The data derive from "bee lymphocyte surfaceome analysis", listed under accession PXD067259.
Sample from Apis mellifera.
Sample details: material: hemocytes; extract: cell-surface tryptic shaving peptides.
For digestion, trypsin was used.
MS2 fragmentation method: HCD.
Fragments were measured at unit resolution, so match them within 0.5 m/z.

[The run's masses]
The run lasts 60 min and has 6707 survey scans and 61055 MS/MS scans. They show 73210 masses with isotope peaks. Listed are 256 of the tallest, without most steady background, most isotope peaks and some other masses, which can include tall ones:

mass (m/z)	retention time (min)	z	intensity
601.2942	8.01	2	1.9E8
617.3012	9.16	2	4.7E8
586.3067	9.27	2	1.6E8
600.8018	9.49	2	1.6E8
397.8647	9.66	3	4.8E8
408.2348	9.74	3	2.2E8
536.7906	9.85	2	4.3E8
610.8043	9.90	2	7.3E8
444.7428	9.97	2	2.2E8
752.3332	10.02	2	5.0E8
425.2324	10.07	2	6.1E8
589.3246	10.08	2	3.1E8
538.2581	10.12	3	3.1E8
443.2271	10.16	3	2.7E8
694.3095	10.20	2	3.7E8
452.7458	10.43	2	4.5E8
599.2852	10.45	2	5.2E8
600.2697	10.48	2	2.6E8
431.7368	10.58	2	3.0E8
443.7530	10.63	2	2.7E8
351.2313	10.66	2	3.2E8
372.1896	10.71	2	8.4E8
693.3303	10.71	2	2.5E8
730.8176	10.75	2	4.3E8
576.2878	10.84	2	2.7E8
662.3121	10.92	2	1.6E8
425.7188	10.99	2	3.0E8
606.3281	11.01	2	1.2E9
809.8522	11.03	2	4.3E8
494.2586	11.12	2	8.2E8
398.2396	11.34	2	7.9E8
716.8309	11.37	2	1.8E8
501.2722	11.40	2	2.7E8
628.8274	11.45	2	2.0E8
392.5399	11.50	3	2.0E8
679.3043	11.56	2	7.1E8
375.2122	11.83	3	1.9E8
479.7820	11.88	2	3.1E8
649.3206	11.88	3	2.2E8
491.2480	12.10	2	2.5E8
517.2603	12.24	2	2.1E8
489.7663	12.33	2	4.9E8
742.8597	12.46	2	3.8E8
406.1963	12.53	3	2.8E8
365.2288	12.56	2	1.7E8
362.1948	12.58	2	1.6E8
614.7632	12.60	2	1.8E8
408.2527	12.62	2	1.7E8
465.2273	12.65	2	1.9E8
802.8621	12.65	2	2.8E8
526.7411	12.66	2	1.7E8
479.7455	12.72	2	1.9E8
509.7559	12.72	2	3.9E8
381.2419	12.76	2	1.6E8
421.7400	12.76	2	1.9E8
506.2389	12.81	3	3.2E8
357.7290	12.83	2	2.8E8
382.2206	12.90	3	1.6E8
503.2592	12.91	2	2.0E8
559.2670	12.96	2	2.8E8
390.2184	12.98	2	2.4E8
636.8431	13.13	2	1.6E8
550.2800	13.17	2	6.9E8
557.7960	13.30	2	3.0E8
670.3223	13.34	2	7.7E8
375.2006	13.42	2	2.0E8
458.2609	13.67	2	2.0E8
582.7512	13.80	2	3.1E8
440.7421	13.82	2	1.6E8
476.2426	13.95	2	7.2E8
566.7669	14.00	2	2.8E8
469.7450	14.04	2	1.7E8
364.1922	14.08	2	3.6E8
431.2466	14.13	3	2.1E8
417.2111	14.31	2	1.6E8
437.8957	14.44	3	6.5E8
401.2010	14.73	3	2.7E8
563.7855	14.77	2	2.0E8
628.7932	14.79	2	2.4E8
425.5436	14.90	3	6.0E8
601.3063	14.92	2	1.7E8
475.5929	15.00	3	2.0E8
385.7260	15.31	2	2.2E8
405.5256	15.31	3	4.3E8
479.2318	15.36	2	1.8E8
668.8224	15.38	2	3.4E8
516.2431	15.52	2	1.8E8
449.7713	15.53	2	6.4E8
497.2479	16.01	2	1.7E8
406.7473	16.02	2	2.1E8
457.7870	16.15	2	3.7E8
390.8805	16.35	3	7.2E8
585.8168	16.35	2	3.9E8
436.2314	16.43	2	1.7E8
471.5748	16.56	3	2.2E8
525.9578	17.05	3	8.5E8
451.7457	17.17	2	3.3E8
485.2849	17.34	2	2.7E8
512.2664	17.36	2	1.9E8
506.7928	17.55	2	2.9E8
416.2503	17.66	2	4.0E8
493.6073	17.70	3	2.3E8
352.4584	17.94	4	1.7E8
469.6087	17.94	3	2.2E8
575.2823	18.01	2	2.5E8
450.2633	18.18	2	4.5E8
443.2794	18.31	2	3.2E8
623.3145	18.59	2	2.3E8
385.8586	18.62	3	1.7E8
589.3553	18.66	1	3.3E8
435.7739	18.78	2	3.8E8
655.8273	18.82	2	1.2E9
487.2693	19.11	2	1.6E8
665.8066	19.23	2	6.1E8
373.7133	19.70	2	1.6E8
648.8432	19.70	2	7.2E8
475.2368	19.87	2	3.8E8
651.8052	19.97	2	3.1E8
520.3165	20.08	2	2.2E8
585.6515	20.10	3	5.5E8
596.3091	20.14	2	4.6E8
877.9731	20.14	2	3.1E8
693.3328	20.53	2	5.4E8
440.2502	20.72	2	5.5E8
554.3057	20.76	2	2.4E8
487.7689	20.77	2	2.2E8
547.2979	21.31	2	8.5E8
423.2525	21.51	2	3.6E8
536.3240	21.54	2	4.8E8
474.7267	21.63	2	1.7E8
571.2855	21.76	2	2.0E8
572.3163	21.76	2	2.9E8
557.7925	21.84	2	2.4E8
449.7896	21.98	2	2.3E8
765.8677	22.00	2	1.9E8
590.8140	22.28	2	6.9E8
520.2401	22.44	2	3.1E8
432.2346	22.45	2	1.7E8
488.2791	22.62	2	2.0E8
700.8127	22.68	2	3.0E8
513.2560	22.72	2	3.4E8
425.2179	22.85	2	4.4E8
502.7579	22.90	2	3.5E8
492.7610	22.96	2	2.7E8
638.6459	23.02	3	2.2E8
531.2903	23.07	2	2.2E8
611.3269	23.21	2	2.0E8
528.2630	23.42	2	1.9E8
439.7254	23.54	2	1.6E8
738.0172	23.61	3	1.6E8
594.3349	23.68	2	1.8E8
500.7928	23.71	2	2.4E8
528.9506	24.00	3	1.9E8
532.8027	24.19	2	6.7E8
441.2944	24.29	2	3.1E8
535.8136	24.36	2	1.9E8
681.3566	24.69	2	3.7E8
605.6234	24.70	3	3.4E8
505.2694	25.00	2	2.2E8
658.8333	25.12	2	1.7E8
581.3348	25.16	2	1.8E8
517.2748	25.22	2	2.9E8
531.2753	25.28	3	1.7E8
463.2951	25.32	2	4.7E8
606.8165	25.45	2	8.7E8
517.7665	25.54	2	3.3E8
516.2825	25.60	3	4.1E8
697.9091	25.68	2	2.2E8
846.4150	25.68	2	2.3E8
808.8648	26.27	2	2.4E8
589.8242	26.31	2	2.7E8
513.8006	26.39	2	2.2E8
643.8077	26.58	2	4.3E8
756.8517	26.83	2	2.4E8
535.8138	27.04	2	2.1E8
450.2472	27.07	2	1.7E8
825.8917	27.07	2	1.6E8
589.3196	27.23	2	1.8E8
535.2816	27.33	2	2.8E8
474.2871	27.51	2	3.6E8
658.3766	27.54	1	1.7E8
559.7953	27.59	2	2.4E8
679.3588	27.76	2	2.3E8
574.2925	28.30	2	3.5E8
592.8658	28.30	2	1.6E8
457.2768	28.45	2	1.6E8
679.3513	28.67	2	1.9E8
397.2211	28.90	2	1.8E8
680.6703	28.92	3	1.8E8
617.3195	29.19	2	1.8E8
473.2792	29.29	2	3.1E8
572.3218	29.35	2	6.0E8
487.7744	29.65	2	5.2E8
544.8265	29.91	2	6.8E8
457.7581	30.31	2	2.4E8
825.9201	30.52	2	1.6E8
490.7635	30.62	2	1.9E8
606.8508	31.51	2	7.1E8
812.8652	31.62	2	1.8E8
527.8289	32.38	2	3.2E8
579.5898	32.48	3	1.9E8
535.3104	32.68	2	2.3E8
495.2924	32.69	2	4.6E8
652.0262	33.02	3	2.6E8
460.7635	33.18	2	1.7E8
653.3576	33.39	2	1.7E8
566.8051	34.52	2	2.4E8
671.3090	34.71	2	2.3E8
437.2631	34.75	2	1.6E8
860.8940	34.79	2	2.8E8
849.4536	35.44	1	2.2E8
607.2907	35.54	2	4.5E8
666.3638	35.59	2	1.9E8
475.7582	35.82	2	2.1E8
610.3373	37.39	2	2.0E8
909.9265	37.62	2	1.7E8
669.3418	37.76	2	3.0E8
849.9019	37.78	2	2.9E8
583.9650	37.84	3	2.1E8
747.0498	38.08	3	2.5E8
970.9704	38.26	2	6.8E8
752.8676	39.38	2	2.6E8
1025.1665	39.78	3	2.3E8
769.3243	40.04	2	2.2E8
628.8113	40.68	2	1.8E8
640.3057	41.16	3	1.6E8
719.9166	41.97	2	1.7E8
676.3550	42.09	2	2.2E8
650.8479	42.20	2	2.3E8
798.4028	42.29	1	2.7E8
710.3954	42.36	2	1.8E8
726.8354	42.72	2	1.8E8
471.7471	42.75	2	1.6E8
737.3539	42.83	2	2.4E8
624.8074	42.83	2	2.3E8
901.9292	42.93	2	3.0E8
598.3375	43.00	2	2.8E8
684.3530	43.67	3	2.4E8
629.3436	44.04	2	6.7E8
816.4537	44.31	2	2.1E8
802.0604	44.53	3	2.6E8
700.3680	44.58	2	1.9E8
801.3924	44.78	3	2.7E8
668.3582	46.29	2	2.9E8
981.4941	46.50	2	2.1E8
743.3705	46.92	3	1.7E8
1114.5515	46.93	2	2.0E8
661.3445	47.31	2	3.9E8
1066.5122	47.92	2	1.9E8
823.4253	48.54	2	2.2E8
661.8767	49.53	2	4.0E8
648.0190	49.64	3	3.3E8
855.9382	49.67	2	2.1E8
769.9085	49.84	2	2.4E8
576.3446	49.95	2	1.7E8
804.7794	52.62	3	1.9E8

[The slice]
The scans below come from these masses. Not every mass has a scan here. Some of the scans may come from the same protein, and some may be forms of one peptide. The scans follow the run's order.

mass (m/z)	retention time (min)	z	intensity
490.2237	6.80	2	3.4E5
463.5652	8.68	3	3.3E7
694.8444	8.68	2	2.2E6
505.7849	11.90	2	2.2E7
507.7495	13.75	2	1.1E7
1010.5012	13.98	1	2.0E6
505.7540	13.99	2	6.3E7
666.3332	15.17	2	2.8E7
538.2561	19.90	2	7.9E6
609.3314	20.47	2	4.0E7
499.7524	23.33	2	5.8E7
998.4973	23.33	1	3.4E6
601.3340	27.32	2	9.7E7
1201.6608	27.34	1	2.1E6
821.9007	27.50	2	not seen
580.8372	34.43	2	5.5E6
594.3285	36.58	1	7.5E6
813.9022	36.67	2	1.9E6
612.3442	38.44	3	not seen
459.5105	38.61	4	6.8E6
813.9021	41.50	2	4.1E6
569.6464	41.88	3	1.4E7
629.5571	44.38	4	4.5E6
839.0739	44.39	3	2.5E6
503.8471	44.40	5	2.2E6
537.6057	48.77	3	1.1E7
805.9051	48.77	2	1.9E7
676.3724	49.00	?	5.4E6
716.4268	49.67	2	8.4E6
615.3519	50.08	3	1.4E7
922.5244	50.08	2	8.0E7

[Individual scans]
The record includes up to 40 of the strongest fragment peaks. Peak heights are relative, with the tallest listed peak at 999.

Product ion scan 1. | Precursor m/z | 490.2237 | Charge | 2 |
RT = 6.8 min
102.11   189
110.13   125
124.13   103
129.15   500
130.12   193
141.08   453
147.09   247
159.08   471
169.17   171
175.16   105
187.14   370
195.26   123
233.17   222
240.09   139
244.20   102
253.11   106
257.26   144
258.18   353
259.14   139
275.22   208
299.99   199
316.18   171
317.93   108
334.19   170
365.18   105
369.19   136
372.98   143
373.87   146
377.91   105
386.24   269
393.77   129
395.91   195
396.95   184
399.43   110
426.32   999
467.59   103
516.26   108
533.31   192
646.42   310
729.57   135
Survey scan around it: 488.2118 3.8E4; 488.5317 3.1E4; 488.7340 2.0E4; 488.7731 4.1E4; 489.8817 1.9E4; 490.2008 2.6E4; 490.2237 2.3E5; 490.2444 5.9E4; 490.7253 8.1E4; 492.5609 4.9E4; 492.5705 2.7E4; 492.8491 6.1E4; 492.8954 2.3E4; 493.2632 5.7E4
Marked peaks: 129.15 is y1-H2O, 147.09 is y1, 159.08 is a2, 169.17 is b2-H2O, 187.14 is b2, 257.26 is y2-H2O, 258.18 is y2-NH3 or y4-H2O²⁺, 275.22 is y2, 316.18 is b3-H2O, 334.19 is b3, 386.24 is y3-H2O, 516.26 is y4-NH3, 533.31 is y4, 646.42 is y5
Best match: GEM[+15.9949]LEEQK
Assignment confidence: fairly high, 95%
Source protein: Larval-specific very high density lipoprotein precursor (726182, A0A7M6UWP8)

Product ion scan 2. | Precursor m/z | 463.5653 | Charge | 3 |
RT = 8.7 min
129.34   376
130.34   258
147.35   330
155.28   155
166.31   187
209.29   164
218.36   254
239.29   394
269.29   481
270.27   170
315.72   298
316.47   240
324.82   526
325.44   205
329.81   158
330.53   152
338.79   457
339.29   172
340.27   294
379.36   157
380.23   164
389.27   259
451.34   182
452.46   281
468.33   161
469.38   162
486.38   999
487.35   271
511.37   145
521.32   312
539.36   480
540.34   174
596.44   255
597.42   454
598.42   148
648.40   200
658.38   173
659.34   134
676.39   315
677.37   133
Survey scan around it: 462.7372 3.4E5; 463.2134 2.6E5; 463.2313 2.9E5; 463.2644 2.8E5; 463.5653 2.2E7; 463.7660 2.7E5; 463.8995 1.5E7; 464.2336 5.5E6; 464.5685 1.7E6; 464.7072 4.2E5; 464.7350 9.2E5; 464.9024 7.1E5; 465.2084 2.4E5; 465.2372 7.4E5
Marked peaks: 129.34 is y1-H2O, 147.35 is y1, 218.36 is y2, 239.29 is b2, 338.79 is b5²⁺, 389.27 is y4, 452.46 is b7²⁺, 468.33 is y5-H2O, 469.38 is y5-NH3, 486.38 is y5, 487.35 is y5+i, 511.37 is a4, 521.32 is b4-H2O, 539.36 is b4, 540.34 is b4+i, 658.38 is b5-H2O, 676.39 is b5, 677.37 is b5+i
Best match: HTWNHVQPGNAK
Assignment confidence: high, 99%
Source protein: Larval-specific very high density lipoprotein precursor (726182, A0A7M6UWP8)

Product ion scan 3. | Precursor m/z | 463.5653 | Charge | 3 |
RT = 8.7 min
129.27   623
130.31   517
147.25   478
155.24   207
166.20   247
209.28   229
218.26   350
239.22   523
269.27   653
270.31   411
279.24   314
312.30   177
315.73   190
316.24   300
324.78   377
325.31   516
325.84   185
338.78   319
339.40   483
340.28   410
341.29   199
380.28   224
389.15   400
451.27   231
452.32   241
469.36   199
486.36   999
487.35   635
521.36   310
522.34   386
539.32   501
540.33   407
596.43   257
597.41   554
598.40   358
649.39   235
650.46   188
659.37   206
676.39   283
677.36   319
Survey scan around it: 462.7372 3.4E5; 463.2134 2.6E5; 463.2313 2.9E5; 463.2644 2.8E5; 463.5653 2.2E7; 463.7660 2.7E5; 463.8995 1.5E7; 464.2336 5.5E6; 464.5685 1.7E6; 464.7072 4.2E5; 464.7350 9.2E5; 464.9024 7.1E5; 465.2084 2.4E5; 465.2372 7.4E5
Same precursor as scan 2 and at about the same time. The peaks in common include that scan's b4, b5, b5²⁺, b7²⁺, y1, y2, y4 and y5.
Marked peaks: 147.25 is y1, 218.26 is y2, 239.22 is b2, 338.78 is b5²⁺, 389.15 is y4, 452.32 is b7²⁺, 469.36 is y5-NH3, 486.36 is y5, 521.36 is b4-H2O, 539.32 is b4, 659.37 is b5-NH3, 676.39 is b5
Best match: HTWNHVQPGNAK
Assignment confidence: high, 99%
Source protein: Larval-specific very high density lipoprotein precursor (726182, A0A7M6UWP8)

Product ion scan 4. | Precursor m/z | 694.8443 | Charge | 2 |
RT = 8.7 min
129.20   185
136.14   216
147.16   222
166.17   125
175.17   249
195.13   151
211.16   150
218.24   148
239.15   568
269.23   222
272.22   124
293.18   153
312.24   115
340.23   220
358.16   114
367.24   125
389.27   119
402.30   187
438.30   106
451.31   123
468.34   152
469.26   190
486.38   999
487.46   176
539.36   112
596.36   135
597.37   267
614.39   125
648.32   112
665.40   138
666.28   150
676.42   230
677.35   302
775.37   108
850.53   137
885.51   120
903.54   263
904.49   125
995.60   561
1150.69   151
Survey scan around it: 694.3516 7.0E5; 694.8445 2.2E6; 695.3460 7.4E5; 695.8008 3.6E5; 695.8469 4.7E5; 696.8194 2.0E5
The same neutral mass as scan 2, at another charge and at about the same time. Shared peaks include that scan's b2, b4, b5, y1, y2, y4 and y5.
Marked peaks: 129.20 is y1-H2O, 147.16 is y1, 211.16 is a2, 218.24 is y2, 239.15 is b2, 389.27 is y4, 468.34 is y5-H2O, 469.26 is y5-NH3, 486.38 is y5, 487.46 is y5+i, 539.36 is b4, 596.36 is y6-H2O, 597.37 is y6-NH3, 614.39 is y6, 648.32 is a5, 676.42 is b5, 775.37 is b6, 850.53 is y8, 885.51 is b7-H2O, 903.54 is b7, 904.49 is b7+i, 1150.69 is y10
Best match: HTWNHVQPGNAK
Assignment confidence: high, 99%
Source protein: Larval-specific very high density lipoprotein precursor (726182, A0A7M6UWP8)

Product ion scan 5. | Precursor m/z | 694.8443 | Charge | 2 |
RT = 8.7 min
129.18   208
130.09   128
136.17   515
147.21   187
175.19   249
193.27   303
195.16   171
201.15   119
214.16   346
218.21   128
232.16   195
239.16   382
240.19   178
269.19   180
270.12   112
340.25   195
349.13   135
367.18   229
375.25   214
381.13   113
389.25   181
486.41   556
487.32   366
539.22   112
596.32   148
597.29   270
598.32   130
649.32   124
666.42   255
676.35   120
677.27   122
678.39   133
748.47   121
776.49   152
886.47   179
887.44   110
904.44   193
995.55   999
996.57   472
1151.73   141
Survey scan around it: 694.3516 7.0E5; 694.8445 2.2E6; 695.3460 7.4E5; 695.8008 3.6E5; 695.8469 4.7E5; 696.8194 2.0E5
The same precursor as scan 4 and at about the same time. The peaks in common include scan 4's b2, b4, b5, y1, y2, y4 and y5.
Marked peaks: 129.18 is y1-H2O, 147.21 is y1, 201.15 is y2-NH3, 218.21 is y2, 239.16 is b2, 389.25 is y4, 486.41 is y5, 539.22 is b4, 597.29 is y6-NH3, 598.32 is y6-NH3+i, 676.35 is b5, 886.47 is b7-NH3, 887.44 is b7-NH3+i
Best match: HTWNHVQPGNAK
Assignment confidence: high, 99%
Source protein: Larval-specific very high density lipoprotein precursor (726182, A0A7M6UWP8)

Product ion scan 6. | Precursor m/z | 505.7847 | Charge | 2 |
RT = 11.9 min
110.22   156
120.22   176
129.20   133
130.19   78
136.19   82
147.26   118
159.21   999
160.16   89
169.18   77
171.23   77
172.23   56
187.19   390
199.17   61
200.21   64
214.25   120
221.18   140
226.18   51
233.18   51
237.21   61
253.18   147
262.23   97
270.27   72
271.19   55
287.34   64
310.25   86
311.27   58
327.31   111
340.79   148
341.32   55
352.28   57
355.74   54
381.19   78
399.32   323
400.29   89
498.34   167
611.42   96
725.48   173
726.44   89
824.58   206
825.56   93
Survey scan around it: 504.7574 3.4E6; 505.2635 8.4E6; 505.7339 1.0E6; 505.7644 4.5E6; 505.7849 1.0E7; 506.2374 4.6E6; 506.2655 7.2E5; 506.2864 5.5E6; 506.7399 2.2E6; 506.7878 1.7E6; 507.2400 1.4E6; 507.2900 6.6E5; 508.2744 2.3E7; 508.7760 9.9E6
Marked peaks: 110.22 is imm. H, 129.20 is y1-H2O, 147.26 is y1, 159.21 is a2, 169.18 is b2-H2O, 187.19 is b2, 262.23 is y2, 381.19 is y3-H2O, 399.32 is y3, 498.34 is y4, 611.42 is y5, 725.48 is y6, 726.44 is y6+i, 824.58 is y7, 825.56 is y7+i
Best match: SVVNIVHDK
Assignment confidence: high, 99%
Source protein: Larval-specific very high density lipoprotein precursor (726182, A0A7M6UWP8)

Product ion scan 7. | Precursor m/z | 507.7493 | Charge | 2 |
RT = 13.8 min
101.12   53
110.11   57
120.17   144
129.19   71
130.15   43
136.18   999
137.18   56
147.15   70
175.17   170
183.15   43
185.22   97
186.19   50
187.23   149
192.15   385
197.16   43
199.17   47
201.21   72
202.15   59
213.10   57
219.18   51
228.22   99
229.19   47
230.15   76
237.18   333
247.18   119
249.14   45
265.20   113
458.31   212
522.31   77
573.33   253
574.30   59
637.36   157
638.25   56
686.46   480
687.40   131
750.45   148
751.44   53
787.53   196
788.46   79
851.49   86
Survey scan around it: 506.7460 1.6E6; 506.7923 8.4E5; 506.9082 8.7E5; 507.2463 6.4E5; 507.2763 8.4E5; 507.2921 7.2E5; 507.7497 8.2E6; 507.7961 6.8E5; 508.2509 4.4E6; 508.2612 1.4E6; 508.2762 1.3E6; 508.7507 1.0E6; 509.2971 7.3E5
Marked peaks: 175.17 is y1, 237.18 is a2, 247.18 is b2-H2O, 265.20 is b2, 522.31 is y4, 637.36 is y5, 638.25 is y5+i, 750.45 is y6, 751.44 is y6+i, 851.49 is y7
Best match: YTLDM[+15.9949]TVR
Assignment confidence: high, 99%
Source protein: Larval-specific very high density lipoprotein precursor (726182, A0A7M6UWP8)

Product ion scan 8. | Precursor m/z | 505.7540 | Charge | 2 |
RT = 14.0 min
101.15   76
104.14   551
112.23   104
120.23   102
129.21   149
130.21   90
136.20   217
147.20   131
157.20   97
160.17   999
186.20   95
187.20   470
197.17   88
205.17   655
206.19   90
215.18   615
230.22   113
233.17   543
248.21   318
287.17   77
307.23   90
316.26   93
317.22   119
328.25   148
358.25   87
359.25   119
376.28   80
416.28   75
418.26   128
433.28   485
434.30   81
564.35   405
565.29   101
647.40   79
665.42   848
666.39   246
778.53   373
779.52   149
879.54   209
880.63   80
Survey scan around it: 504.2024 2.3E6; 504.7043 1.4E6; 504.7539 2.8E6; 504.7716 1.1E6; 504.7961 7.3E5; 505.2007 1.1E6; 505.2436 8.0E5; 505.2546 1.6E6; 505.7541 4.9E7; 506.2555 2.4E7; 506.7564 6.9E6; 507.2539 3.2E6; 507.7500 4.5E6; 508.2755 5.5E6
Marked peaks: 129.21 is y1-H2O, 147.20 is y1, 205.17 is a2, 215.18 is b2-H2O, 230.22 is y2-H2O, 233.17 is b2, 248.21 is y2, 328.25 is b3-H2O, 358.25 is y3-H2O, 359.25 is y3-NH3, 376.28 is y3, 416.28 is y4-NH3, 433.28 is y4, 434.30 is y4+i, 564.35 is y5, 565.29 is y5+i, 647.40 is y6-H2O, 665.42 is y6, 666.39 is y6+i, 778.53 is y7, 779.52 is y7+i, 879.54 is y8, 880.63 is y8+i
Best match: MTITMGQTK
Assignment confidence: high, 99%
Source protein: Larval-specific very high density lipoprotein precursor (726182, A0A7M6UWP8)

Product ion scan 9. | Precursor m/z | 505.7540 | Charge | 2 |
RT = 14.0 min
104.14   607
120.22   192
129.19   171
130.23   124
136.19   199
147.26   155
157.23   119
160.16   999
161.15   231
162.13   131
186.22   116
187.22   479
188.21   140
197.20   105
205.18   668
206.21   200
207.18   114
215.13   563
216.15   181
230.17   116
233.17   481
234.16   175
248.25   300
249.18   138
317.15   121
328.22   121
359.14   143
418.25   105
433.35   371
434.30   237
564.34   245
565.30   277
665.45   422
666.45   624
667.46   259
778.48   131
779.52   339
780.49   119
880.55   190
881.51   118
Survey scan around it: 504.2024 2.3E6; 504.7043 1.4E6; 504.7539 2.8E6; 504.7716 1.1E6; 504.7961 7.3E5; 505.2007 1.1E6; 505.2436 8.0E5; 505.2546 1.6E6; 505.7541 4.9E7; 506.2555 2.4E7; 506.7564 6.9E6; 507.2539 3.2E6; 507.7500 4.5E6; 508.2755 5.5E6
The same precursor as scan 8 and at about the same time. The peaks in common include scan 8's b2, y1, y2, y4, y5, y6 and y7.
Marked peaks: 129.19 is y1-H2O, 147.26 is y1, 205.18 is a2, 215.13 is b2-H2O, 230.17 is y2-H2O, 233.17 is b2, 248.25 is y2, 328.22 is b3-H2O, 433.35 is y4, 564.34 is y5, 665.45 is y6, 778.48 is y7
Best match: MTITMGQTK
Assignment confidence: high, 99%
Source protein: Larval-specific very high density lipoprotein precursor (726182, A0A7M6UWP8)

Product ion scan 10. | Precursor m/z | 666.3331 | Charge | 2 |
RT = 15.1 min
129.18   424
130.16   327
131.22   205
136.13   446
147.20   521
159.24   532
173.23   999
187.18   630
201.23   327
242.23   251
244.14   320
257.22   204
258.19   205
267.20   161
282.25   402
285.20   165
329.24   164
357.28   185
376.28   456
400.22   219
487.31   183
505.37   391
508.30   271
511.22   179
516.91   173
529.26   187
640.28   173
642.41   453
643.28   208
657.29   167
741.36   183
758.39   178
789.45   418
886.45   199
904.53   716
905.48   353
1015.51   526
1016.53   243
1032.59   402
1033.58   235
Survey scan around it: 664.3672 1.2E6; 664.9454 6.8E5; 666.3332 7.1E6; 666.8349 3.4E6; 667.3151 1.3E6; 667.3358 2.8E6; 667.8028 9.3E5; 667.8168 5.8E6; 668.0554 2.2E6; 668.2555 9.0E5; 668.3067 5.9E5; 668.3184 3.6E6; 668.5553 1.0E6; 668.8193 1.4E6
Marked peaks: 129.18 is y1-H2O, 147.20 is y1, 159.24 is a2, 187.18 is b2, 257.22 is y2-H2O, 258.19 is y2-NH3, 282.25 is b3-H2O, 376.28 is y3, 487.31 is y4-H2O, 505.37 is y4, 516.91 is y8²⁺, 642.41 is y5, 643.28 is y5+i, 657.29 is p-H2O²⁺, 789.45 is y6, 886.45 is y7-H2O, 904.53 is y7, 905.48 is y7+i, 1032.59 is y8, 1033.58 is y8+i
Best match: VSIQDFHETQK
Assignment confidence: high, 99%
Source protein: Larval-specific very high density lipoprotein precursor (726182, A0A7M6UWP8)

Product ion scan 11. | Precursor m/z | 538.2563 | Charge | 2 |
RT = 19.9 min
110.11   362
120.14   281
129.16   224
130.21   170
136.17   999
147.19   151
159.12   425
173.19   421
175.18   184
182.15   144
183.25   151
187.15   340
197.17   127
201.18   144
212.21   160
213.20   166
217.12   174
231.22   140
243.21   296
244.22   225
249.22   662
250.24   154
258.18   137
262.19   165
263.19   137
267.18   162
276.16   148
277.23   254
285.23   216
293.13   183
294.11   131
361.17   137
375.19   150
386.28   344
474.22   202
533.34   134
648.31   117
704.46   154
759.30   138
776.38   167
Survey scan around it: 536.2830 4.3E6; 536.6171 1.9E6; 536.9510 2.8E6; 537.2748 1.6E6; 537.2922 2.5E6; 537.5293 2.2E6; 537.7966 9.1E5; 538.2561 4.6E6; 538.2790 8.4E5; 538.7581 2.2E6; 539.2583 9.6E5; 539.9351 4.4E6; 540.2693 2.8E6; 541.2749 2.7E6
Relative to scan 10, the neutral mass is about 256.15 Da lighter. The peaks in common include that scan's b2. Moved by the same mass: that scan's y4 to 249.22 (y2 here), y5 to 386.28 (y3 here), y6 to 533.34 (y4 here), y7 to 648.31 (y5 here), y8 to 776.38 (y6 here).
Marked peaks: 110.11 is imm. H, 159.12 is a2, 187.15 is b2, 249.22 is y2, 267.18 is y4²⁺, 386.28 is y3, 533.34 is y4, 648.31 is y5, 776.38 is y6
Best match: VSIQDFHET
Assignment confidence: high, 99%
Source protein: Larval-specific very high density lipoprotein precursor (726182, A0A7M6UWP8)

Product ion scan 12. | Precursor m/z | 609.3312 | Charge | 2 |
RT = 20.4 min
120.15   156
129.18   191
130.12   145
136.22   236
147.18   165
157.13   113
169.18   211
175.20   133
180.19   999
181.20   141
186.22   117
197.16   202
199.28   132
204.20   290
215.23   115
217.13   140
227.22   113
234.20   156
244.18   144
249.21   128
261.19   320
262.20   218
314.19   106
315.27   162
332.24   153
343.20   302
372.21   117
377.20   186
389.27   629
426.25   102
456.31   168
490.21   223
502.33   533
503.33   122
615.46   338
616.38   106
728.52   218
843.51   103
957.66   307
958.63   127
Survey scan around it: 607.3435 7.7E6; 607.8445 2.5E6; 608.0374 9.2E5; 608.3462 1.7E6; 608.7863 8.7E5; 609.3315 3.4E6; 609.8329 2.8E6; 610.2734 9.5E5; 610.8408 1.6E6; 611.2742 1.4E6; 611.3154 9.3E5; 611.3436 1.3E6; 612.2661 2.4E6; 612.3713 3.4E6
Marked peaks: 129.18 is y1-H2O, 147.18 is y1, 186.22 is y2-H2O, 204.20 is y2, 261.19 is b2, 314.19 is y3-H2O, 315.27 is y3-NH3, 332.24 is y3, 372.21 is y4-NH3, 389.27 is y4, 490.21 is b4, 502.33 is y5, 503.33 is y5+i, 615.46 is y6, 616.38 is y6+i, 728.52 is y7, 843.51 is y8, 957.66 is y9, 958.63 is y9+i
Best match: IM[+15.9949]NDIILGQGK
Assignment confidence: high, 99%
Source protein: Larval-specific very high density lipoprotein precursor (726182, A0A7M6UWP8)

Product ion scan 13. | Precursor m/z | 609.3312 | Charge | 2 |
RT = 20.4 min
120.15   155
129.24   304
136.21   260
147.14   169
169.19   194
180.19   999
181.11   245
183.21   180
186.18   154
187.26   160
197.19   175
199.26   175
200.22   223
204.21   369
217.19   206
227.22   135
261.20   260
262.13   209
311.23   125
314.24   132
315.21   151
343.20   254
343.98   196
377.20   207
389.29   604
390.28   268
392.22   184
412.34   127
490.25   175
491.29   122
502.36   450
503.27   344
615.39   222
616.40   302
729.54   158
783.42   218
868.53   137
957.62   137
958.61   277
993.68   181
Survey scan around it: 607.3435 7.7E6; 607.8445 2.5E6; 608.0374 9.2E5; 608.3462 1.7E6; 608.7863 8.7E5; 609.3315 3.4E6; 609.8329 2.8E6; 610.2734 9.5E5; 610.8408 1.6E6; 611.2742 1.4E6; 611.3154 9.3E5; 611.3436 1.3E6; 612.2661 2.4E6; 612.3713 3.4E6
Same precursor as scan 12 and at about the same time. The peaks in common include scan 12's b2, b4, y1, y2, y4, y5, y6 and y9.
Marked peaks: 129.24 is y1-H2O, 147.14 is y1, 186.18 is y2-H2O, 187.26 is y2-NH3, 204.21 is y2, 261.20 is b2, 314.24 is y3-H2O, 315.21 is y3-NH3, 389.29 is y4, 490.25 is b4, 502.36 is y5, 615.39 is y6, 868.53 is b8-H2O, 957.62 is y9
Best match: IM[+15.9949]NDIILGQGK
Assignment confidence: high, 99%
Source protein: Larval-specific very high density lipoprotein precursor (726182, A0A7M6UWP8)

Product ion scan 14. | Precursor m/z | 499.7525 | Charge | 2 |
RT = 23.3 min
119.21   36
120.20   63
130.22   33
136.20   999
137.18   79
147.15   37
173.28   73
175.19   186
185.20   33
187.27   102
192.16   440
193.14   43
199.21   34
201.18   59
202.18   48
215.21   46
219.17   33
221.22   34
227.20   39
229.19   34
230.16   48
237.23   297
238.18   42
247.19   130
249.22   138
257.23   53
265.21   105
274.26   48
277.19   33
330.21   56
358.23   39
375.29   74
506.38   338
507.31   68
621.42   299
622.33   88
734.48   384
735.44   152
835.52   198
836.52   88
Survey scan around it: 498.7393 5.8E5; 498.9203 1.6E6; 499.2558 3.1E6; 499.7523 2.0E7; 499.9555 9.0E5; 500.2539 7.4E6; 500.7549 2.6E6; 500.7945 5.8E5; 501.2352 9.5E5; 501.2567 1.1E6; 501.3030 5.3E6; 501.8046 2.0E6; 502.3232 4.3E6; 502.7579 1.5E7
Relative to scan 7, this peptide measures about 15.99 Da lighter. Recurring here: scan 7's b2 and y1. Shifted by that mass: that scan's y4 to 506.38, y5 to 621.42, y6 to 734.48, y7 to 835.52.
Marked peaks: 175.19 is y1, 237.23 is a2, 247.19 is b2-H2O, 257.23 is y2-NH3, 265.21 is b2, 274.26 is y2, 358.23 is y3-NH3, 375.29 is y3, 506.38 is y4, 507.31 is y4+i, 621.42 is y5, 622.33 is y5+i, 734.48 is y6, 735.44 is y6+i, 835.52 is y7, 836.52 is y7+i
Best match: YTLDMTVR
Assignment confidence: high, 99%
Source protein: Larval-specific very high density lipoprotein precursor (726182, A0A7M6UWP8)

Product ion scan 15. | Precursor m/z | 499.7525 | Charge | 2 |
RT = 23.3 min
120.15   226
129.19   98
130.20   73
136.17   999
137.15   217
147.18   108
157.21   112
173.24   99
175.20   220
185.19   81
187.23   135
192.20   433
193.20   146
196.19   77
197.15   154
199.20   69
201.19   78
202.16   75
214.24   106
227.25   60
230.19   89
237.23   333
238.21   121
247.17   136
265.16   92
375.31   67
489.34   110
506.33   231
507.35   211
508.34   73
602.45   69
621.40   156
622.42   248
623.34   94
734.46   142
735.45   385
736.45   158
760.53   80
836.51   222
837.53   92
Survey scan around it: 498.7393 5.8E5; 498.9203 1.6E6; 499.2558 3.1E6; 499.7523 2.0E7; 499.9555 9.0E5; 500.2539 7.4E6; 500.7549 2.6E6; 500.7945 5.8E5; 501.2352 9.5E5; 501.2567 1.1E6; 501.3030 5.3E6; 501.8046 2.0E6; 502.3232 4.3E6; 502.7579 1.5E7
The same precursor as scan 14 and at about the same time. Shared peaks include scan 14's b2, y1, y3, y4, y5 and y6.
Marked peaks: 157.21 is y1-H2O, 175.20 is y1, 237.23 is a2, 247.17 is b2-H2O, 265.16 is b2, 375.31 is y3, 489.34 is y4-NH3, 506.33 is y4, 621.40 is y5, 734.46 is y6
Best match: YTLDMTVR
Assignment confidence: high, 99%
Source protein: Larval-specific very high density lipoprotein precursor (726182, A0A7M6UWP8)

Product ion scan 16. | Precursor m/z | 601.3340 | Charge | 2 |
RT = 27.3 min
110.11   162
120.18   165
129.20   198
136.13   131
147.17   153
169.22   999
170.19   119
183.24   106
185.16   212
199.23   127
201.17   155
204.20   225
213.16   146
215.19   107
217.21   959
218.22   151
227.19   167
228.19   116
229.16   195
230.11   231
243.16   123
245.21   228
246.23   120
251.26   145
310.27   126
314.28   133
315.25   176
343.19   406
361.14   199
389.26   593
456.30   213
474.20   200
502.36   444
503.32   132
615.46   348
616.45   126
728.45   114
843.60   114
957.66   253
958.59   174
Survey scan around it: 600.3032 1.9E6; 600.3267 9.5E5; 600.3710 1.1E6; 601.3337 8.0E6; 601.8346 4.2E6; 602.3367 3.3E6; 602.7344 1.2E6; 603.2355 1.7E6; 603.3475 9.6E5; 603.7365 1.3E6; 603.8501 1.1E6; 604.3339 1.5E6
Against scan 12, this peptide measures about 15.99 Da lighter. The peaks in common include that scan's y1, y2, y4, y5, y6, y7, y8 and y9. Moved by the same mass: scan 12's b2 to 245.21, b4 to 474.20.
Marked peaks: 129.20 is y1-H2O, 147.17 is y1, 204.20 is y2, 217.21 is a2, 227.19 is b2-H2O, 245.21 is b2, 314.28 is y3-H2O, 315.25 is y3-NH3, 389.26 is y4, 456.30 is b4-H2O, 474.20 is b4, 502.36 is y5, 503.32 is y5+i, 615.46 is y6, 616.45 is y6+i, 728.45 is y7, 843.60 is y8, 957.66 is y9, 958.59 is y9+i
Best match: IMNDIILGQGK
Assignment confidence: high, 99%
Source protein: Larval-specific very high density lipoprotein precursor (726182, A0A7M6UWP8)

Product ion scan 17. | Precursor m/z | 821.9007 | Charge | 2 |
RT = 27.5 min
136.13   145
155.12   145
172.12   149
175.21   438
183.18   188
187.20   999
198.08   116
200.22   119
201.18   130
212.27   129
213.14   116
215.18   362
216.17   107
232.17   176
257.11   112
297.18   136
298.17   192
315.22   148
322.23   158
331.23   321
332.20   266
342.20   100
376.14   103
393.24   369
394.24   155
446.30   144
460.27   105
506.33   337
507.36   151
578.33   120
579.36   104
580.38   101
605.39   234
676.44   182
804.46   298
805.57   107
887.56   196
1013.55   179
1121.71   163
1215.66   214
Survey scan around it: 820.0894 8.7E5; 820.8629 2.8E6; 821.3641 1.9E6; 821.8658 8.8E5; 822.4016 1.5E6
Marked peaks: 175.21 is y1, 187.20 is a2, 215.18 is b2, 322.23 is y2, 376.14 is y3-NH3, 393.24 is y3, 506.33 is y4, 507.36 is y4+i, 605.39 is y5, 676.44 is y6, 804.46 is y7, 805.57 is y7+i
Best match: TIENSM[+15.9949]M[+15.9949]QAVIAFR
Assignment confidence: high, 99%
Source protein: Larval-specific very high density lipoprotein precursor (726182, A0A7M6UWP8)

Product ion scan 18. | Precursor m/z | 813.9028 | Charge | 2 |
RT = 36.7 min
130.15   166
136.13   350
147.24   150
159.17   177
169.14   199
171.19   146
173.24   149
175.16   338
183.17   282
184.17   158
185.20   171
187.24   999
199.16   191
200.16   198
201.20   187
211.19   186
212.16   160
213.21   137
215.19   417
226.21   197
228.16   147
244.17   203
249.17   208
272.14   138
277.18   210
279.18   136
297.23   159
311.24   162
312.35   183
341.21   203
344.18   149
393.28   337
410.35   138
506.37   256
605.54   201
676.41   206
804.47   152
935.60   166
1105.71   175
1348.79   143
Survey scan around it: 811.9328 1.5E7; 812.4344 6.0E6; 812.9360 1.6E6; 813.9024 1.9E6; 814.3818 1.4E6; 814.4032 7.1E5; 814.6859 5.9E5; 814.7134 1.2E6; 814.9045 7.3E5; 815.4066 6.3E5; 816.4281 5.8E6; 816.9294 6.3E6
Relative to scan 17, this peptide measures about 16.00 Da lighter. Shared peaks include scan 17's b2, y1, y3, y4, y5, y6 and y7.
Marked peaks: 175.16 is y1, 187.24 is a2, 215.19 is b2, 344.18 is b3, 393.28 is y3, 506.37 is y4, 605.54 is y5, 676.41 is y6, 804.47 is y7, 935.60 is y8
Best match: TIENSM[+15.9949]MQAVIAFR
Assignment confidence: fairly high, 95%
Could also be: TIENSMM[+15.9949]QAVIAFR - very low, 5%
Source protein: Larval-specific very high density lipoprotein precursor (726182, A0A7M6UWP8)

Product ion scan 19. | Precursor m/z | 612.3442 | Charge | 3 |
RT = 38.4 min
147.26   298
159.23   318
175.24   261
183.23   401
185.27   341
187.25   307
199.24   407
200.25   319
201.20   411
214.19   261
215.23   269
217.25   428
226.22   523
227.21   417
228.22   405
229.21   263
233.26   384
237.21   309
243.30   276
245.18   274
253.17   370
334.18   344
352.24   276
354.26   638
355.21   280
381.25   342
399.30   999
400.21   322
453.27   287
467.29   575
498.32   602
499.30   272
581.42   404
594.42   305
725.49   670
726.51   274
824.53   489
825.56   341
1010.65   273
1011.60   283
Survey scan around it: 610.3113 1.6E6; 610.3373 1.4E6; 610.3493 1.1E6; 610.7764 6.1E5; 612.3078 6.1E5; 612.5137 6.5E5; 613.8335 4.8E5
Against scan 6, this peptide measures about 824.46 Da heavier. Shared peaks include that scan's y1, y3, y4, y6 and y7. Moved by the same mass: that scan's b2 to 1011.60 (b9 here).
Marked peaks: 147.26 is y1, 245.18 is y2-NH3, 381.25 is y10³⁺ or y3-H2O, 399.30 is y3, 400.21 is y3+i, 453.27 is b4, 498.32 is y4, 499.30 is y4+i, 581.42 is b5, 725.49 is y6, 726.51 is y6+i, 824.53 is y7, 1010.65 is y9, 1011.60 is b9
Best match: KVPQQIMSVVNIVHDK
Assignment confidence: high, 99%
Source protein: Larval-specific very high density lipoprotein precursor (726182, A0A7M6UWP8)

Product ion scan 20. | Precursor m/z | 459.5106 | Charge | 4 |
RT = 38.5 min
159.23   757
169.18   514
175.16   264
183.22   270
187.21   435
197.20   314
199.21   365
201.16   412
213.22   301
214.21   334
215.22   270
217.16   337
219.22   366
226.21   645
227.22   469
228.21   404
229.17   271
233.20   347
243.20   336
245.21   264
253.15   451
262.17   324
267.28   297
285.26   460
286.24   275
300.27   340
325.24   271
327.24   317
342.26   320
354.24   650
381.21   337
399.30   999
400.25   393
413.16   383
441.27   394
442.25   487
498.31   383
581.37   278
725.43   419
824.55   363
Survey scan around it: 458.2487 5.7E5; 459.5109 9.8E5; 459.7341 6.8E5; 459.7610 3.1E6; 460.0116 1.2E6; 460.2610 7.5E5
Same neutral mass as scan 19, in a different charge state and at about the same time. Shared peaks include scan 19's b5, y3, y4, y6 and y7.
Marked peaks: 245.21 is y2-NH3, 262.17 is y2, 325.24 is b3, 399.30 is y3, 498.31 is y4, 581.37 is b5, 725.43 is y6, 824.55 is y7
Best match: KVPQQIMSVVNIVHDK
Assignment confidence: high, 99%
Source protein: Larval-specific very high density lipoprotein precursor (726182, A0A7M6UWP8)

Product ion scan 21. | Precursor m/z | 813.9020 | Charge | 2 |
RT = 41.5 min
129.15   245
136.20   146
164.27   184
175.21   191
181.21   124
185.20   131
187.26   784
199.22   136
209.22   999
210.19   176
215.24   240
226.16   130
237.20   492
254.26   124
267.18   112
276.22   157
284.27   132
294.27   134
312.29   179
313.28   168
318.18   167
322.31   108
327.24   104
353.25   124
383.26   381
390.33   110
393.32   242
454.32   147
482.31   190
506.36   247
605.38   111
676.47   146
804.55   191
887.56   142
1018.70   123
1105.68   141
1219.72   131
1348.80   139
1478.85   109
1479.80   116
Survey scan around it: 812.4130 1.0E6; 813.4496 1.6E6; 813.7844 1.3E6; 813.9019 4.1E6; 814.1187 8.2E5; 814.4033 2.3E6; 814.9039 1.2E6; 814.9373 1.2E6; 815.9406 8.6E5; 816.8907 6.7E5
The same precursor as scan 18, but 5 min later. Shared peaks include that scan's b2, y1, y3, y4, y5, y6 and y7.
Marked peaks: 175.21 is y1, 187.26 is a2, 215.24 is b2, 322.31 is y2, 327.24 is b3-NH3, 393.32 is y3, 506.36 is y4, 605.38 is y5, 676.47 is y6, 804.55 is y7
Best match: TIENSM[+15.9949]MQAVIAFR
Assignment confidence: low, 55%
Could also be: TIENSMM[+15.9949]QAVIAFR - low, 45%
Source protein: Larval-specific very high density lipoprotein precursor (726182, A0A7M6UWP8)

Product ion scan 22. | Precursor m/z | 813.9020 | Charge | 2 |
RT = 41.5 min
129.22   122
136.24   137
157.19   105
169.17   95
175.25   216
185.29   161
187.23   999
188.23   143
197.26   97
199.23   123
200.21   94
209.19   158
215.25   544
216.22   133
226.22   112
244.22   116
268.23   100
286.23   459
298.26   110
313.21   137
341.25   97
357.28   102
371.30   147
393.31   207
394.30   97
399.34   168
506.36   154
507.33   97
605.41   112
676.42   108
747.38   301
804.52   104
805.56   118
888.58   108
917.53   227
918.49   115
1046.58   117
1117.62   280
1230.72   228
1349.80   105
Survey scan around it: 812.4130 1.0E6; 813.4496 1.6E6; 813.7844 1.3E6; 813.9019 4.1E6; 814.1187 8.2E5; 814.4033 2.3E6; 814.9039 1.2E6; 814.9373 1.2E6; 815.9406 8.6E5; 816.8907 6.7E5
The same precursor as scan 18, but 5 min later. Shared peaks include that scan's b2, y1, y3, y4, y5, y6 and y7.
Marked peaks: 157.19 is y1-H2O, 175.25 is y1, 187.23 is a2, 197.26 is b2-H2O, 215.25 is b2, 393.31 is y3, 506.36 is y4, 605.41 is y5, 676.42 is y6, 804.52 is y7
Best match: TIENSM[+15.9949]MQAVIAFR
Assignment confidence: medium, 80%
Could also be: TIENSMM[+15.9949]QAVIAFR - very low, 20%
Source protein: Larval-specific very high density lipoprotein precursor (726182, A0A7M6UWP8)

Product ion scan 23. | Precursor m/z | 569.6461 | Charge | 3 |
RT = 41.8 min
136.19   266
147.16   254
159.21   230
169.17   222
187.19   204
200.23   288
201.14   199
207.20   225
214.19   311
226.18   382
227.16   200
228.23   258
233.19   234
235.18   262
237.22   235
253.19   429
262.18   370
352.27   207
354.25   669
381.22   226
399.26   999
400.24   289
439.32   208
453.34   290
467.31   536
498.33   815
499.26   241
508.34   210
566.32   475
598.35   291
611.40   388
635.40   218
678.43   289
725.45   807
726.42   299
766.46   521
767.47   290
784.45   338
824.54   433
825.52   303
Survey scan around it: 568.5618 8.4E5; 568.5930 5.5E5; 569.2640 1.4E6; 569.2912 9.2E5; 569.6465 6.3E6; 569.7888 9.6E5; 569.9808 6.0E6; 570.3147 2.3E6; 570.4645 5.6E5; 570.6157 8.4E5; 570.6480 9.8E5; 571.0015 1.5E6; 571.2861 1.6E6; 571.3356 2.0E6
Compared with scan 19, the neutral mass is about 128.09 Da lighter. Shared peaks include scan 19's y1, y3, y4, y6 and y7.
Marked peaks: 147.16 is y1, 169.17 is a2, 200.23 is y3²⁺, 262.18 is y2, 381.22 is y3-H2O or y10³⁺, 399.26 is y3, 400.24 is y3+i, 453.34 is b4 or y8-H2O²⁺, 498.33 is y4, 499.26 is y4+i, 566.32 is b5, 611.40 is y5, 725.45 is y6, 726.42 is y6+i, 766.46 is b7-H2O, 767.47 is b7-H2O+i, 784.45 is b7, 824.54 is y7
Best match: VPQQIMSVVNIVHDK
Assignment confidence: high, 99%
Source protein: Larval-specific very high density lipoprotein precursor (726182, A0A7M6UWP8)

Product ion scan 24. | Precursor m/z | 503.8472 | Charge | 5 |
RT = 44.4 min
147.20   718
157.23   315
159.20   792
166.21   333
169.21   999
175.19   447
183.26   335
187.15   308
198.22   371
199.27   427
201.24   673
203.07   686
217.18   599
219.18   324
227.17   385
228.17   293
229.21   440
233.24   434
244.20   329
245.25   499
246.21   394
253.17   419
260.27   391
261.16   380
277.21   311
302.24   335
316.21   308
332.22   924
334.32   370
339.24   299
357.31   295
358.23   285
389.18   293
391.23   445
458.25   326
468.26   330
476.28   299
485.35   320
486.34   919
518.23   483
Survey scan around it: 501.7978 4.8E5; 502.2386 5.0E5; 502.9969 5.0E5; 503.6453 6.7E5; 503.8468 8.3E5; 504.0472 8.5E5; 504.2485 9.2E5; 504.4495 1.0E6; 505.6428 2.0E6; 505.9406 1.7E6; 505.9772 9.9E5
Marked peaks: 147.20 is y1, 159.20 is imm. W, 175.19 is a2, 203.07 is b2, 246.21 is y2, 332.22 is b3, 518.23 is b4
Best match: SDEWILMSGDHIHHTYSIFVK
Assignment confidence: fairly high, 90%
Source protein: Larval-specific very high density lipoprotein precursor (726182, A0A7M6UWP8)

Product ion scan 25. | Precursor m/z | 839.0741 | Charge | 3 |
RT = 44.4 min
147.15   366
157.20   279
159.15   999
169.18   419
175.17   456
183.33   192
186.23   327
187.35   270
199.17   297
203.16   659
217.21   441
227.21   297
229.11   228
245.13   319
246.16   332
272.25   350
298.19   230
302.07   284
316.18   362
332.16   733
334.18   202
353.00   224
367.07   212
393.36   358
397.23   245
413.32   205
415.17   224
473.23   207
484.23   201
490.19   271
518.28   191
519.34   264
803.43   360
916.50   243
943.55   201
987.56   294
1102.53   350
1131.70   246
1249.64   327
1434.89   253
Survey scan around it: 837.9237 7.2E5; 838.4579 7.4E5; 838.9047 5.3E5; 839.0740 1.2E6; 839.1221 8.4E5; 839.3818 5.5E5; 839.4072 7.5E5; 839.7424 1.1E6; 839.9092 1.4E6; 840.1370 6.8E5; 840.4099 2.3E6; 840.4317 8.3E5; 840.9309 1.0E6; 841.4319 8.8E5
The same neutral mass as scan 24, in a different charge state and at about the same time. The peaks in common include that scan's b2, b3, b4, y1 and y2.
Marked peaks: 147.15 is y1, 159.15 is imm. W, 175.17 is a2, 203.16 is b2, 229.11 is y2-NH3, 246.16 is y2, 316.18 is b5²⁺, 332.16 is b3, 393.36 is y3, 490.19 is a4, 518.28 is b4, 1131.70 is y9
Best match: SDEWILMSGDHIHHTYSIFVK
Assignment confidence: fairly high, 90%
Source protein: Larval-specific very high density lipoprotein precursor (726182, A0A7M6UWP8)

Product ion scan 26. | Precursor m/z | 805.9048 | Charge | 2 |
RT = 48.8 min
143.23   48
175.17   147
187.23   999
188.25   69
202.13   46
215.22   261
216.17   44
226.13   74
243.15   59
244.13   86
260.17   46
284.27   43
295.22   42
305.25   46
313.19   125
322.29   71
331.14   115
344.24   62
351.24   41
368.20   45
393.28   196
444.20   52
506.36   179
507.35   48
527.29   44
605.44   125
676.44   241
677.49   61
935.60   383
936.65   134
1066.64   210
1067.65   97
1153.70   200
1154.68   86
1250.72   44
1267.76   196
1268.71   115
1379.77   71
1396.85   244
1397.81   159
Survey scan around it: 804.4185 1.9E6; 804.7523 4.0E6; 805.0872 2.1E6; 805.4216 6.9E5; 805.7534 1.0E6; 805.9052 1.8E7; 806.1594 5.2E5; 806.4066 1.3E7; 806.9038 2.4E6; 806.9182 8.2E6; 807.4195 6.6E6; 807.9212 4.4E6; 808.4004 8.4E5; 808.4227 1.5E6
Against scan 18, this peptide measures about 16.00 Da lighter. Recurring here: that scan's b2, b3, y1, y3, y4, y5 and y8.
Marked peaks: 175.17 is y1, 187.23 is a2, 215.22 is b2, 305.25 is y2-NH3, 322.29 is y2, 344.24 is b3, 393.28 is y3, 506.36 is y4, 507.35 is y4+i, 527.29 is b5-H2O, 605.44 is y5, 676.44 is b6 or y6, 935.60 is y8, 936.65 is y8+i, 1066.64 is y9, 1067.65 is y9+i, 1153.70 is y10, 1154.68 is y10+i, 1250.72 is y11-NH3, 1267.76 is y11, 1268.71 is y11+i, 1379.77 is y12-NH3, 1396.85 is y12, 1397.81 is y12+i
Best match: TIENSMMQAVIAFR
Assignment confidence: high, 99%
Source protein: Larval-specific very high density lipoprotein precursor (726182, A0A7M6UWP8)

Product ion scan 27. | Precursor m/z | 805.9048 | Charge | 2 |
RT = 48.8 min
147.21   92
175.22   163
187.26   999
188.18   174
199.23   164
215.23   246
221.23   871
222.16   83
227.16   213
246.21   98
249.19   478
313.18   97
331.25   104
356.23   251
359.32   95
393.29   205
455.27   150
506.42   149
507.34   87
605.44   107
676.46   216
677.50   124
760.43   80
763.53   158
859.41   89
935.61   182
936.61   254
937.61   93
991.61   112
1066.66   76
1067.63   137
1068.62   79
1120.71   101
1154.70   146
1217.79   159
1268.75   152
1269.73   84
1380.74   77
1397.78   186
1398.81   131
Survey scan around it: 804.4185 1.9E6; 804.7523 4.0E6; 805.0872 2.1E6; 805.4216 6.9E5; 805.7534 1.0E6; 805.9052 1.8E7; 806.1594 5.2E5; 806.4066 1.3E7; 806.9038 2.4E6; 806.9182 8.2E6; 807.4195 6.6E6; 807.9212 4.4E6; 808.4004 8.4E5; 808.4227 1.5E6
The same precursor as scan 26 and at about the same time. Shared peaks include scan 26's b2, y1, y3, y4, y5, y8 and y9.
Marked peaks: 175.22 is y1, 187.26 is a2, 215.23 is b2, 393.29 is y3, 506.42 is y4, 605.44 is y5, 676.46 is y6 or b6, 935.61 is y8, 1066.66 is y9
Best match: TIENSMMQAVIAFR
Assignment confidence: high, 99%
Source protein: Larval-specific very high density lipoprotein precursor (726182, A0A7M6UWP8)

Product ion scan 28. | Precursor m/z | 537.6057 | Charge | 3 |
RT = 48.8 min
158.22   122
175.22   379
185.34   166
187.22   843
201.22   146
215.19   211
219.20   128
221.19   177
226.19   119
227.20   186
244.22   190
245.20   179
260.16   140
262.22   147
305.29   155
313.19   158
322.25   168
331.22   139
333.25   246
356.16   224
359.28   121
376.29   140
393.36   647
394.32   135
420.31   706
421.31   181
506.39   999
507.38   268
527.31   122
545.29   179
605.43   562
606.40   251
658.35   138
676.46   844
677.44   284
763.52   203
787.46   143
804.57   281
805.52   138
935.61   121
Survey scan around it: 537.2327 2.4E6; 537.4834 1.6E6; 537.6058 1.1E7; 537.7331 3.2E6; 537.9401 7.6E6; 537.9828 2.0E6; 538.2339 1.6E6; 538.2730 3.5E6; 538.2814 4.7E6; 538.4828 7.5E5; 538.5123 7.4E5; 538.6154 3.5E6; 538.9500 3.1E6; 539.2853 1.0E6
The same neutral mass as scan 26, at another charge and at about the same time. Shared peaks include scan 26's b2, y1, y2, y3, y4, y5 and y8.
Marked peaks: 175.22 is y1, 187.22 is a2, 215.19 is b2, 322.25 is y2, 376.29 is y3-NH3, 393.36 is y3, 394.32 is y3+i, 506.39 is y4, 507.38 is y4+i, 527.31 is b5-H2O, 545.29 is b5, 605.43 is y5, 606.40 is y5+i, 658.35 is b6-H2O, 676.46 is y6, 677.44 is y6+i, 787.46 is y7-NH3, 804.57 is y7, 805.52 is y7+i, 935.61 is y8
Best match: TIENSMMQAVIAFR
Assignment confidence: high, 99%
Source protein: Larval-specific very high density lipoprotein precursor (726182, A0A7M6UWP8)

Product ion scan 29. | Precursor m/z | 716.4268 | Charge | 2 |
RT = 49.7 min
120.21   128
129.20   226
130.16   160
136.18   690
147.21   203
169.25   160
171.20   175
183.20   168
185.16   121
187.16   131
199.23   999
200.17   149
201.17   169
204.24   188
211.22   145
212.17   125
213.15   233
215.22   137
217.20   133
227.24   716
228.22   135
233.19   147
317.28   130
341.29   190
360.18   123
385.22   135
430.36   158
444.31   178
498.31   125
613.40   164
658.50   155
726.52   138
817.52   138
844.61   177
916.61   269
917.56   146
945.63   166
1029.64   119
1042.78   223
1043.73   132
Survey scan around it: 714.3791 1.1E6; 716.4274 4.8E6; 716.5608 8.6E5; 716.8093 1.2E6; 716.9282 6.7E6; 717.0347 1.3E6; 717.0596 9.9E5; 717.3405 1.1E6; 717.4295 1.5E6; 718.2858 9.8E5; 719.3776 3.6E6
Marked peaks: 129.20 is y1-H2O, 136.18 is imm. Y, 147.21 is y1, 187.16 is y2-NH3, 199.23 is a2, 204.24 is y2, 227.24 is b2, 317.28 is y3, 430.36 is y4, 658.50 is y6, 844.61 is y8, 945.63 is y9, 1042.78 is y10, 1043.73 is y10+i
Best match: IIYPTSVIDLIGK
Assignment confidence: high, 99%
Source protein: Larval-specific very high density lipoprotein precursor (726182, A0A7M6UWP8)

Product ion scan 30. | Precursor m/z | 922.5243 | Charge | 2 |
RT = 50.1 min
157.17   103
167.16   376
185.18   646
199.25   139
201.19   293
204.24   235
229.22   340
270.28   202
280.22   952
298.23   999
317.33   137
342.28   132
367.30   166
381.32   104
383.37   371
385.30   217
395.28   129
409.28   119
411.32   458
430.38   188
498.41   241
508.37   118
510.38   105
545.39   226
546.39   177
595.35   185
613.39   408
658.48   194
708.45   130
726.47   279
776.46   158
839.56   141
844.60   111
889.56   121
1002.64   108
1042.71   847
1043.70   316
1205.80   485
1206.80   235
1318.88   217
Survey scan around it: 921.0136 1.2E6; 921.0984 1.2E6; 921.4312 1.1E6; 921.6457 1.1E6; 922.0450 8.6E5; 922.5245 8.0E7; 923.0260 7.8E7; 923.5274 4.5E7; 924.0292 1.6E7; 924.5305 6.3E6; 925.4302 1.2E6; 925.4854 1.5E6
Against scan 29, the neutral mass is about 412.20 Da heavier. The peaks in common include that scan's y2, y3, y4, y6, y8 and y10.
Marked peaks: 201.19 is a2, 204.24 is y2, 229.22 is b2, 298.23 is a3, 317.33 is y3, 385.30 is a4, 395.28 is b4-H2O, 430.38 is y4, 498.41 is a5, 508.37 is b5-H2O, 545.39 is y5, 658.48 is y6, 844.60 is y8, 1042.71 is y10, 1043.70 is y10+i, 1205.80 is y11, 1206.80 is y11+i, 1318.88 is y12
Best match: VEPSIIYPTSVIDLIGK
Assignment confidence: high, 99%
Source protein: Larval-specific very high density lipoprotein precursor (726182, A0A7M6UWP8)

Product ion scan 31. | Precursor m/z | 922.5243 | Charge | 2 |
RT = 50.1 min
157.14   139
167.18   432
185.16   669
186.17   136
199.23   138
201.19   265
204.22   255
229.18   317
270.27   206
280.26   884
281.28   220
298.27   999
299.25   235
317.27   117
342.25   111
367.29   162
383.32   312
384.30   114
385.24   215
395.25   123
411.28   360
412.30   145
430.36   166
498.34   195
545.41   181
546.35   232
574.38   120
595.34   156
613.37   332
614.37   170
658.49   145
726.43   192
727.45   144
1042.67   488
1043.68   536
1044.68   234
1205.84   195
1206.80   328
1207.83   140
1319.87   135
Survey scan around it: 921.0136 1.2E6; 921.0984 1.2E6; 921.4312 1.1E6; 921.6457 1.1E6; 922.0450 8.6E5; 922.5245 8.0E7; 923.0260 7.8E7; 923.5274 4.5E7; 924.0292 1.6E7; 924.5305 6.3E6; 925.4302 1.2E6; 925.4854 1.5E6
The same precursor as scan 30 and at about the same time. The peaks in common include scan 30's b2, y2, y3, y4, y5, y6, y10 and y11.
Marked peaks: 201.19 is a2, 204.22 is y2, 229.18 is b2, 298.27 is a3, 317.27 is y3, 385.24 is a4, 395.25 is b4-H2O, 430.36 is y4, 498.34 is a5, 545.41 is y5, 658.49 is y6, 1042.67 is y10, 1205.84 is y11
Best match: VEPSIIYPTSVIDLIGK
Assignment confidence: high, 99%
Source protein: Larval-specific very high density lipoprotein precursor (726182, A0A7M6UWP8)

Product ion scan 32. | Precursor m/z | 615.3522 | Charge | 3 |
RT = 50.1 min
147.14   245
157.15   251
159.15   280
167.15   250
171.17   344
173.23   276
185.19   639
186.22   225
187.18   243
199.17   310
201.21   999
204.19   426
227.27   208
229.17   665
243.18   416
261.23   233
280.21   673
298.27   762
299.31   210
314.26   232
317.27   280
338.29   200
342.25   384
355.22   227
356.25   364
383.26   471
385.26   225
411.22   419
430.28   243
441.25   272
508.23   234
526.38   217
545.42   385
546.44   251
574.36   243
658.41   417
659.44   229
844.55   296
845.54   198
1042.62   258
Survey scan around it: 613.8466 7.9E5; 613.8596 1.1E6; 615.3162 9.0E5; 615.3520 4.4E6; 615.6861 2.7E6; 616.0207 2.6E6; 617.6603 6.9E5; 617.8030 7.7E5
Same neutral mass as scan 30, in a different charge state and at about the same time. Shared peaks include that scan's b2, y2, y3, y4, y5, y6, y8 and y10.
Marked peaks: 147.14 is y1, 159.15 is y3²⁺, 187.18 is y2-NH3, 201.21 is a2, 204.19 is y2, 229.17 is b2, 298.27 is a3, 317.27 is y3, 385.26 is a4, 430.28 is y4, 441.25 is b8-H2O²⁺, 508.23 is b5-H2O, 526.38 is b5, 545.42 is y5, 658.41 is y6, 659.44 is y6+i, 844.55 is y8, 845.54 is y8+i, 1042.62 is y10
Best match: VEPSIIYPTSVIDLIGK
Assignment confidence: high, 99%
Source protein: Larval-specific very high density lipoprotein precursor (726182, A0A7M6UWP8)

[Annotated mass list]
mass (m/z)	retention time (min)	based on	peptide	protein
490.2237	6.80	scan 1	GEM[+15.9949]LEEQK	Larval-specific very high density lipoprotein precursor (A0A7M6UWP8)
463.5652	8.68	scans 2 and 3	HTWNHVQPGNAK	Larval-specific very high density lipoprotein precursor (A0A7M6UWP8)
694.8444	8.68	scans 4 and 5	HTWNHVQPGNAK	Larval-specific very high density lipoprotein precursor (A0A7M6UWP8)
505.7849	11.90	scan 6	SVVNIVHDK	Larval-specific very high density lipoprotein precursor (A0A7M6UWP8)
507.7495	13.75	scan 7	YTLDM[+15.9949]TVR	Larval-specific very high density lipoprotein precursor (A0A7M6UWP8)
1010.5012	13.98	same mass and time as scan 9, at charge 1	MTITMGQTK	Larval-specific very high density lipoprotein precursor (A0A7M6UWP8)
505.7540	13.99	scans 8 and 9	MTITMGQTK	Larval-specific very high density lipoprotein precursor (A0A7M6UWP8)
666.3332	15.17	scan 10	VSIQDFHETQK	Larval-specific very high density lipoprotein precursor (A0A7M6UWP8)
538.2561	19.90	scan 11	VSIQDFHET	Larval-specific very high density lipoprotein precursor (A0A7M6UWP8)
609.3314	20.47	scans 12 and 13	IM[+15.9949]NDIILGQGK	Larval-specific very high density lipoprotein precursor (A0A7M6UWP8)
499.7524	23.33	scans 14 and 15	YTLDMTVR	Larval-specific very high density lipoprotein precursor (A0A7M6UWP8)
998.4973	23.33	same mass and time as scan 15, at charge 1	YTLDMTVR	Larval-specific very high density lipoprotein precursor (A0A7M6UWP8)
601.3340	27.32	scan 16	IMNDIILGQGK	Larval-specific very high density lipoprotein precursor (A0A7M6UWP8)
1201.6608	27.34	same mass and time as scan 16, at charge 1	IMNDIILGQGK	Larval-specific very high density lipoprotein precursor (A0A7M6UWP8)
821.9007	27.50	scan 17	TIENSM[+15.9949]M[+15.9949]QAVIAFR	Larval-specific very high density lipoprotein precursor (A0A7M6UWP8)
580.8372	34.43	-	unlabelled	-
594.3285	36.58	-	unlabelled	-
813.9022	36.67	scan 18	TIENSM[+15.9949]MQAVIAFR (site uncertain)	Larval-specific very high density lipoprotein precursor (A0A7M6UWP8)
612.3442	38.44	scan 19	KVPQQIMSVVNIVHDK	Larval-specific very high density lipoprotein precursor (A0A7M6UWP8)
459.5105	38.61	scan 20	KVPQQIMSVVNIVHDK	Larval-specific very high density lipoprotein precursor (A0A7M6UWP8)
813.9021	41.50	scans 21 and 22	TIENSM[+15.9949]MQAVIAFR (site uncertain)	Larval-specific very high density lipoprotein precursor (A0A7M6UWP8)
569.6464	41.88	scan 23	VPQQIMSVVNIVHDK	Larval-specific very high density lipoprotein precursor (A0A7M6UWP8)
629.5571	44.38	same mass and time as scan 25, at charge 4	SDEWILMSGDHIHHTYSIFVK	Larval-specific very high density lipoprotein precursor (A0A7M6UWP8)
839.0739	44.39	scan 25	SDEWILMSGDHIHHTYSIFVK	Larval-specific very high density lipoprotein precursor (A0A7M6UWP8)
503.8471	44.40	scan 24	SDEWILMSGDHIHHTYSIFVK	Larval-specific very high density lipoprotein precursor (A0A7M6UWP8)
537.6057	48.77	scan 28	TIENSMMQAVIAFR	Larval-specific very high density lipoprotein precursor (A0A7M6UWP8)
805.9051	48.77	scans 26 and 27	TIENSMMQAVIAFR	Larval-specific very high density lipoprotein precursor (A0A7M6UWP8)
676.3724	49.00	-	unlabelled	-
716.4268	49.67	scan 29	IIYPTSVIDLIGK	Larval-specific very high density lipoprotein precursor (A0A7M6UWP8)
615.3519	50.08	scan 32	VEPSIIYPTSVIDLIGK	Larval-specific very high density lipoprotein precursor (A0A7M6UWP8)
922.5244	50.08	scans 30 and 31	VEPSIIYPTSVIDLIGK	Larval-specific very high density lipoprotein precursor (A0A7M6UWP8)

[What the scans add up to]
- Scans 1, 2, 3, 4, 5, 6, 7, 8, 9, 10, 11, 12, 13, 14, 15, 16, 17, 18, 19, 20, 21, 22, 23, 24, 25, 26, 27, 28, 29, 30, 31 and 32: 14 peptides of Larval-specific very high density lipoprotein precursor (726182, A0A7M6UWP8). These scans cover residues 1006-1019, 1022-1032, 1040-1067, 1157-1165, 1182-1189, 1236-1259, 1270-1281 and 1369-1389 of its 1507 residues.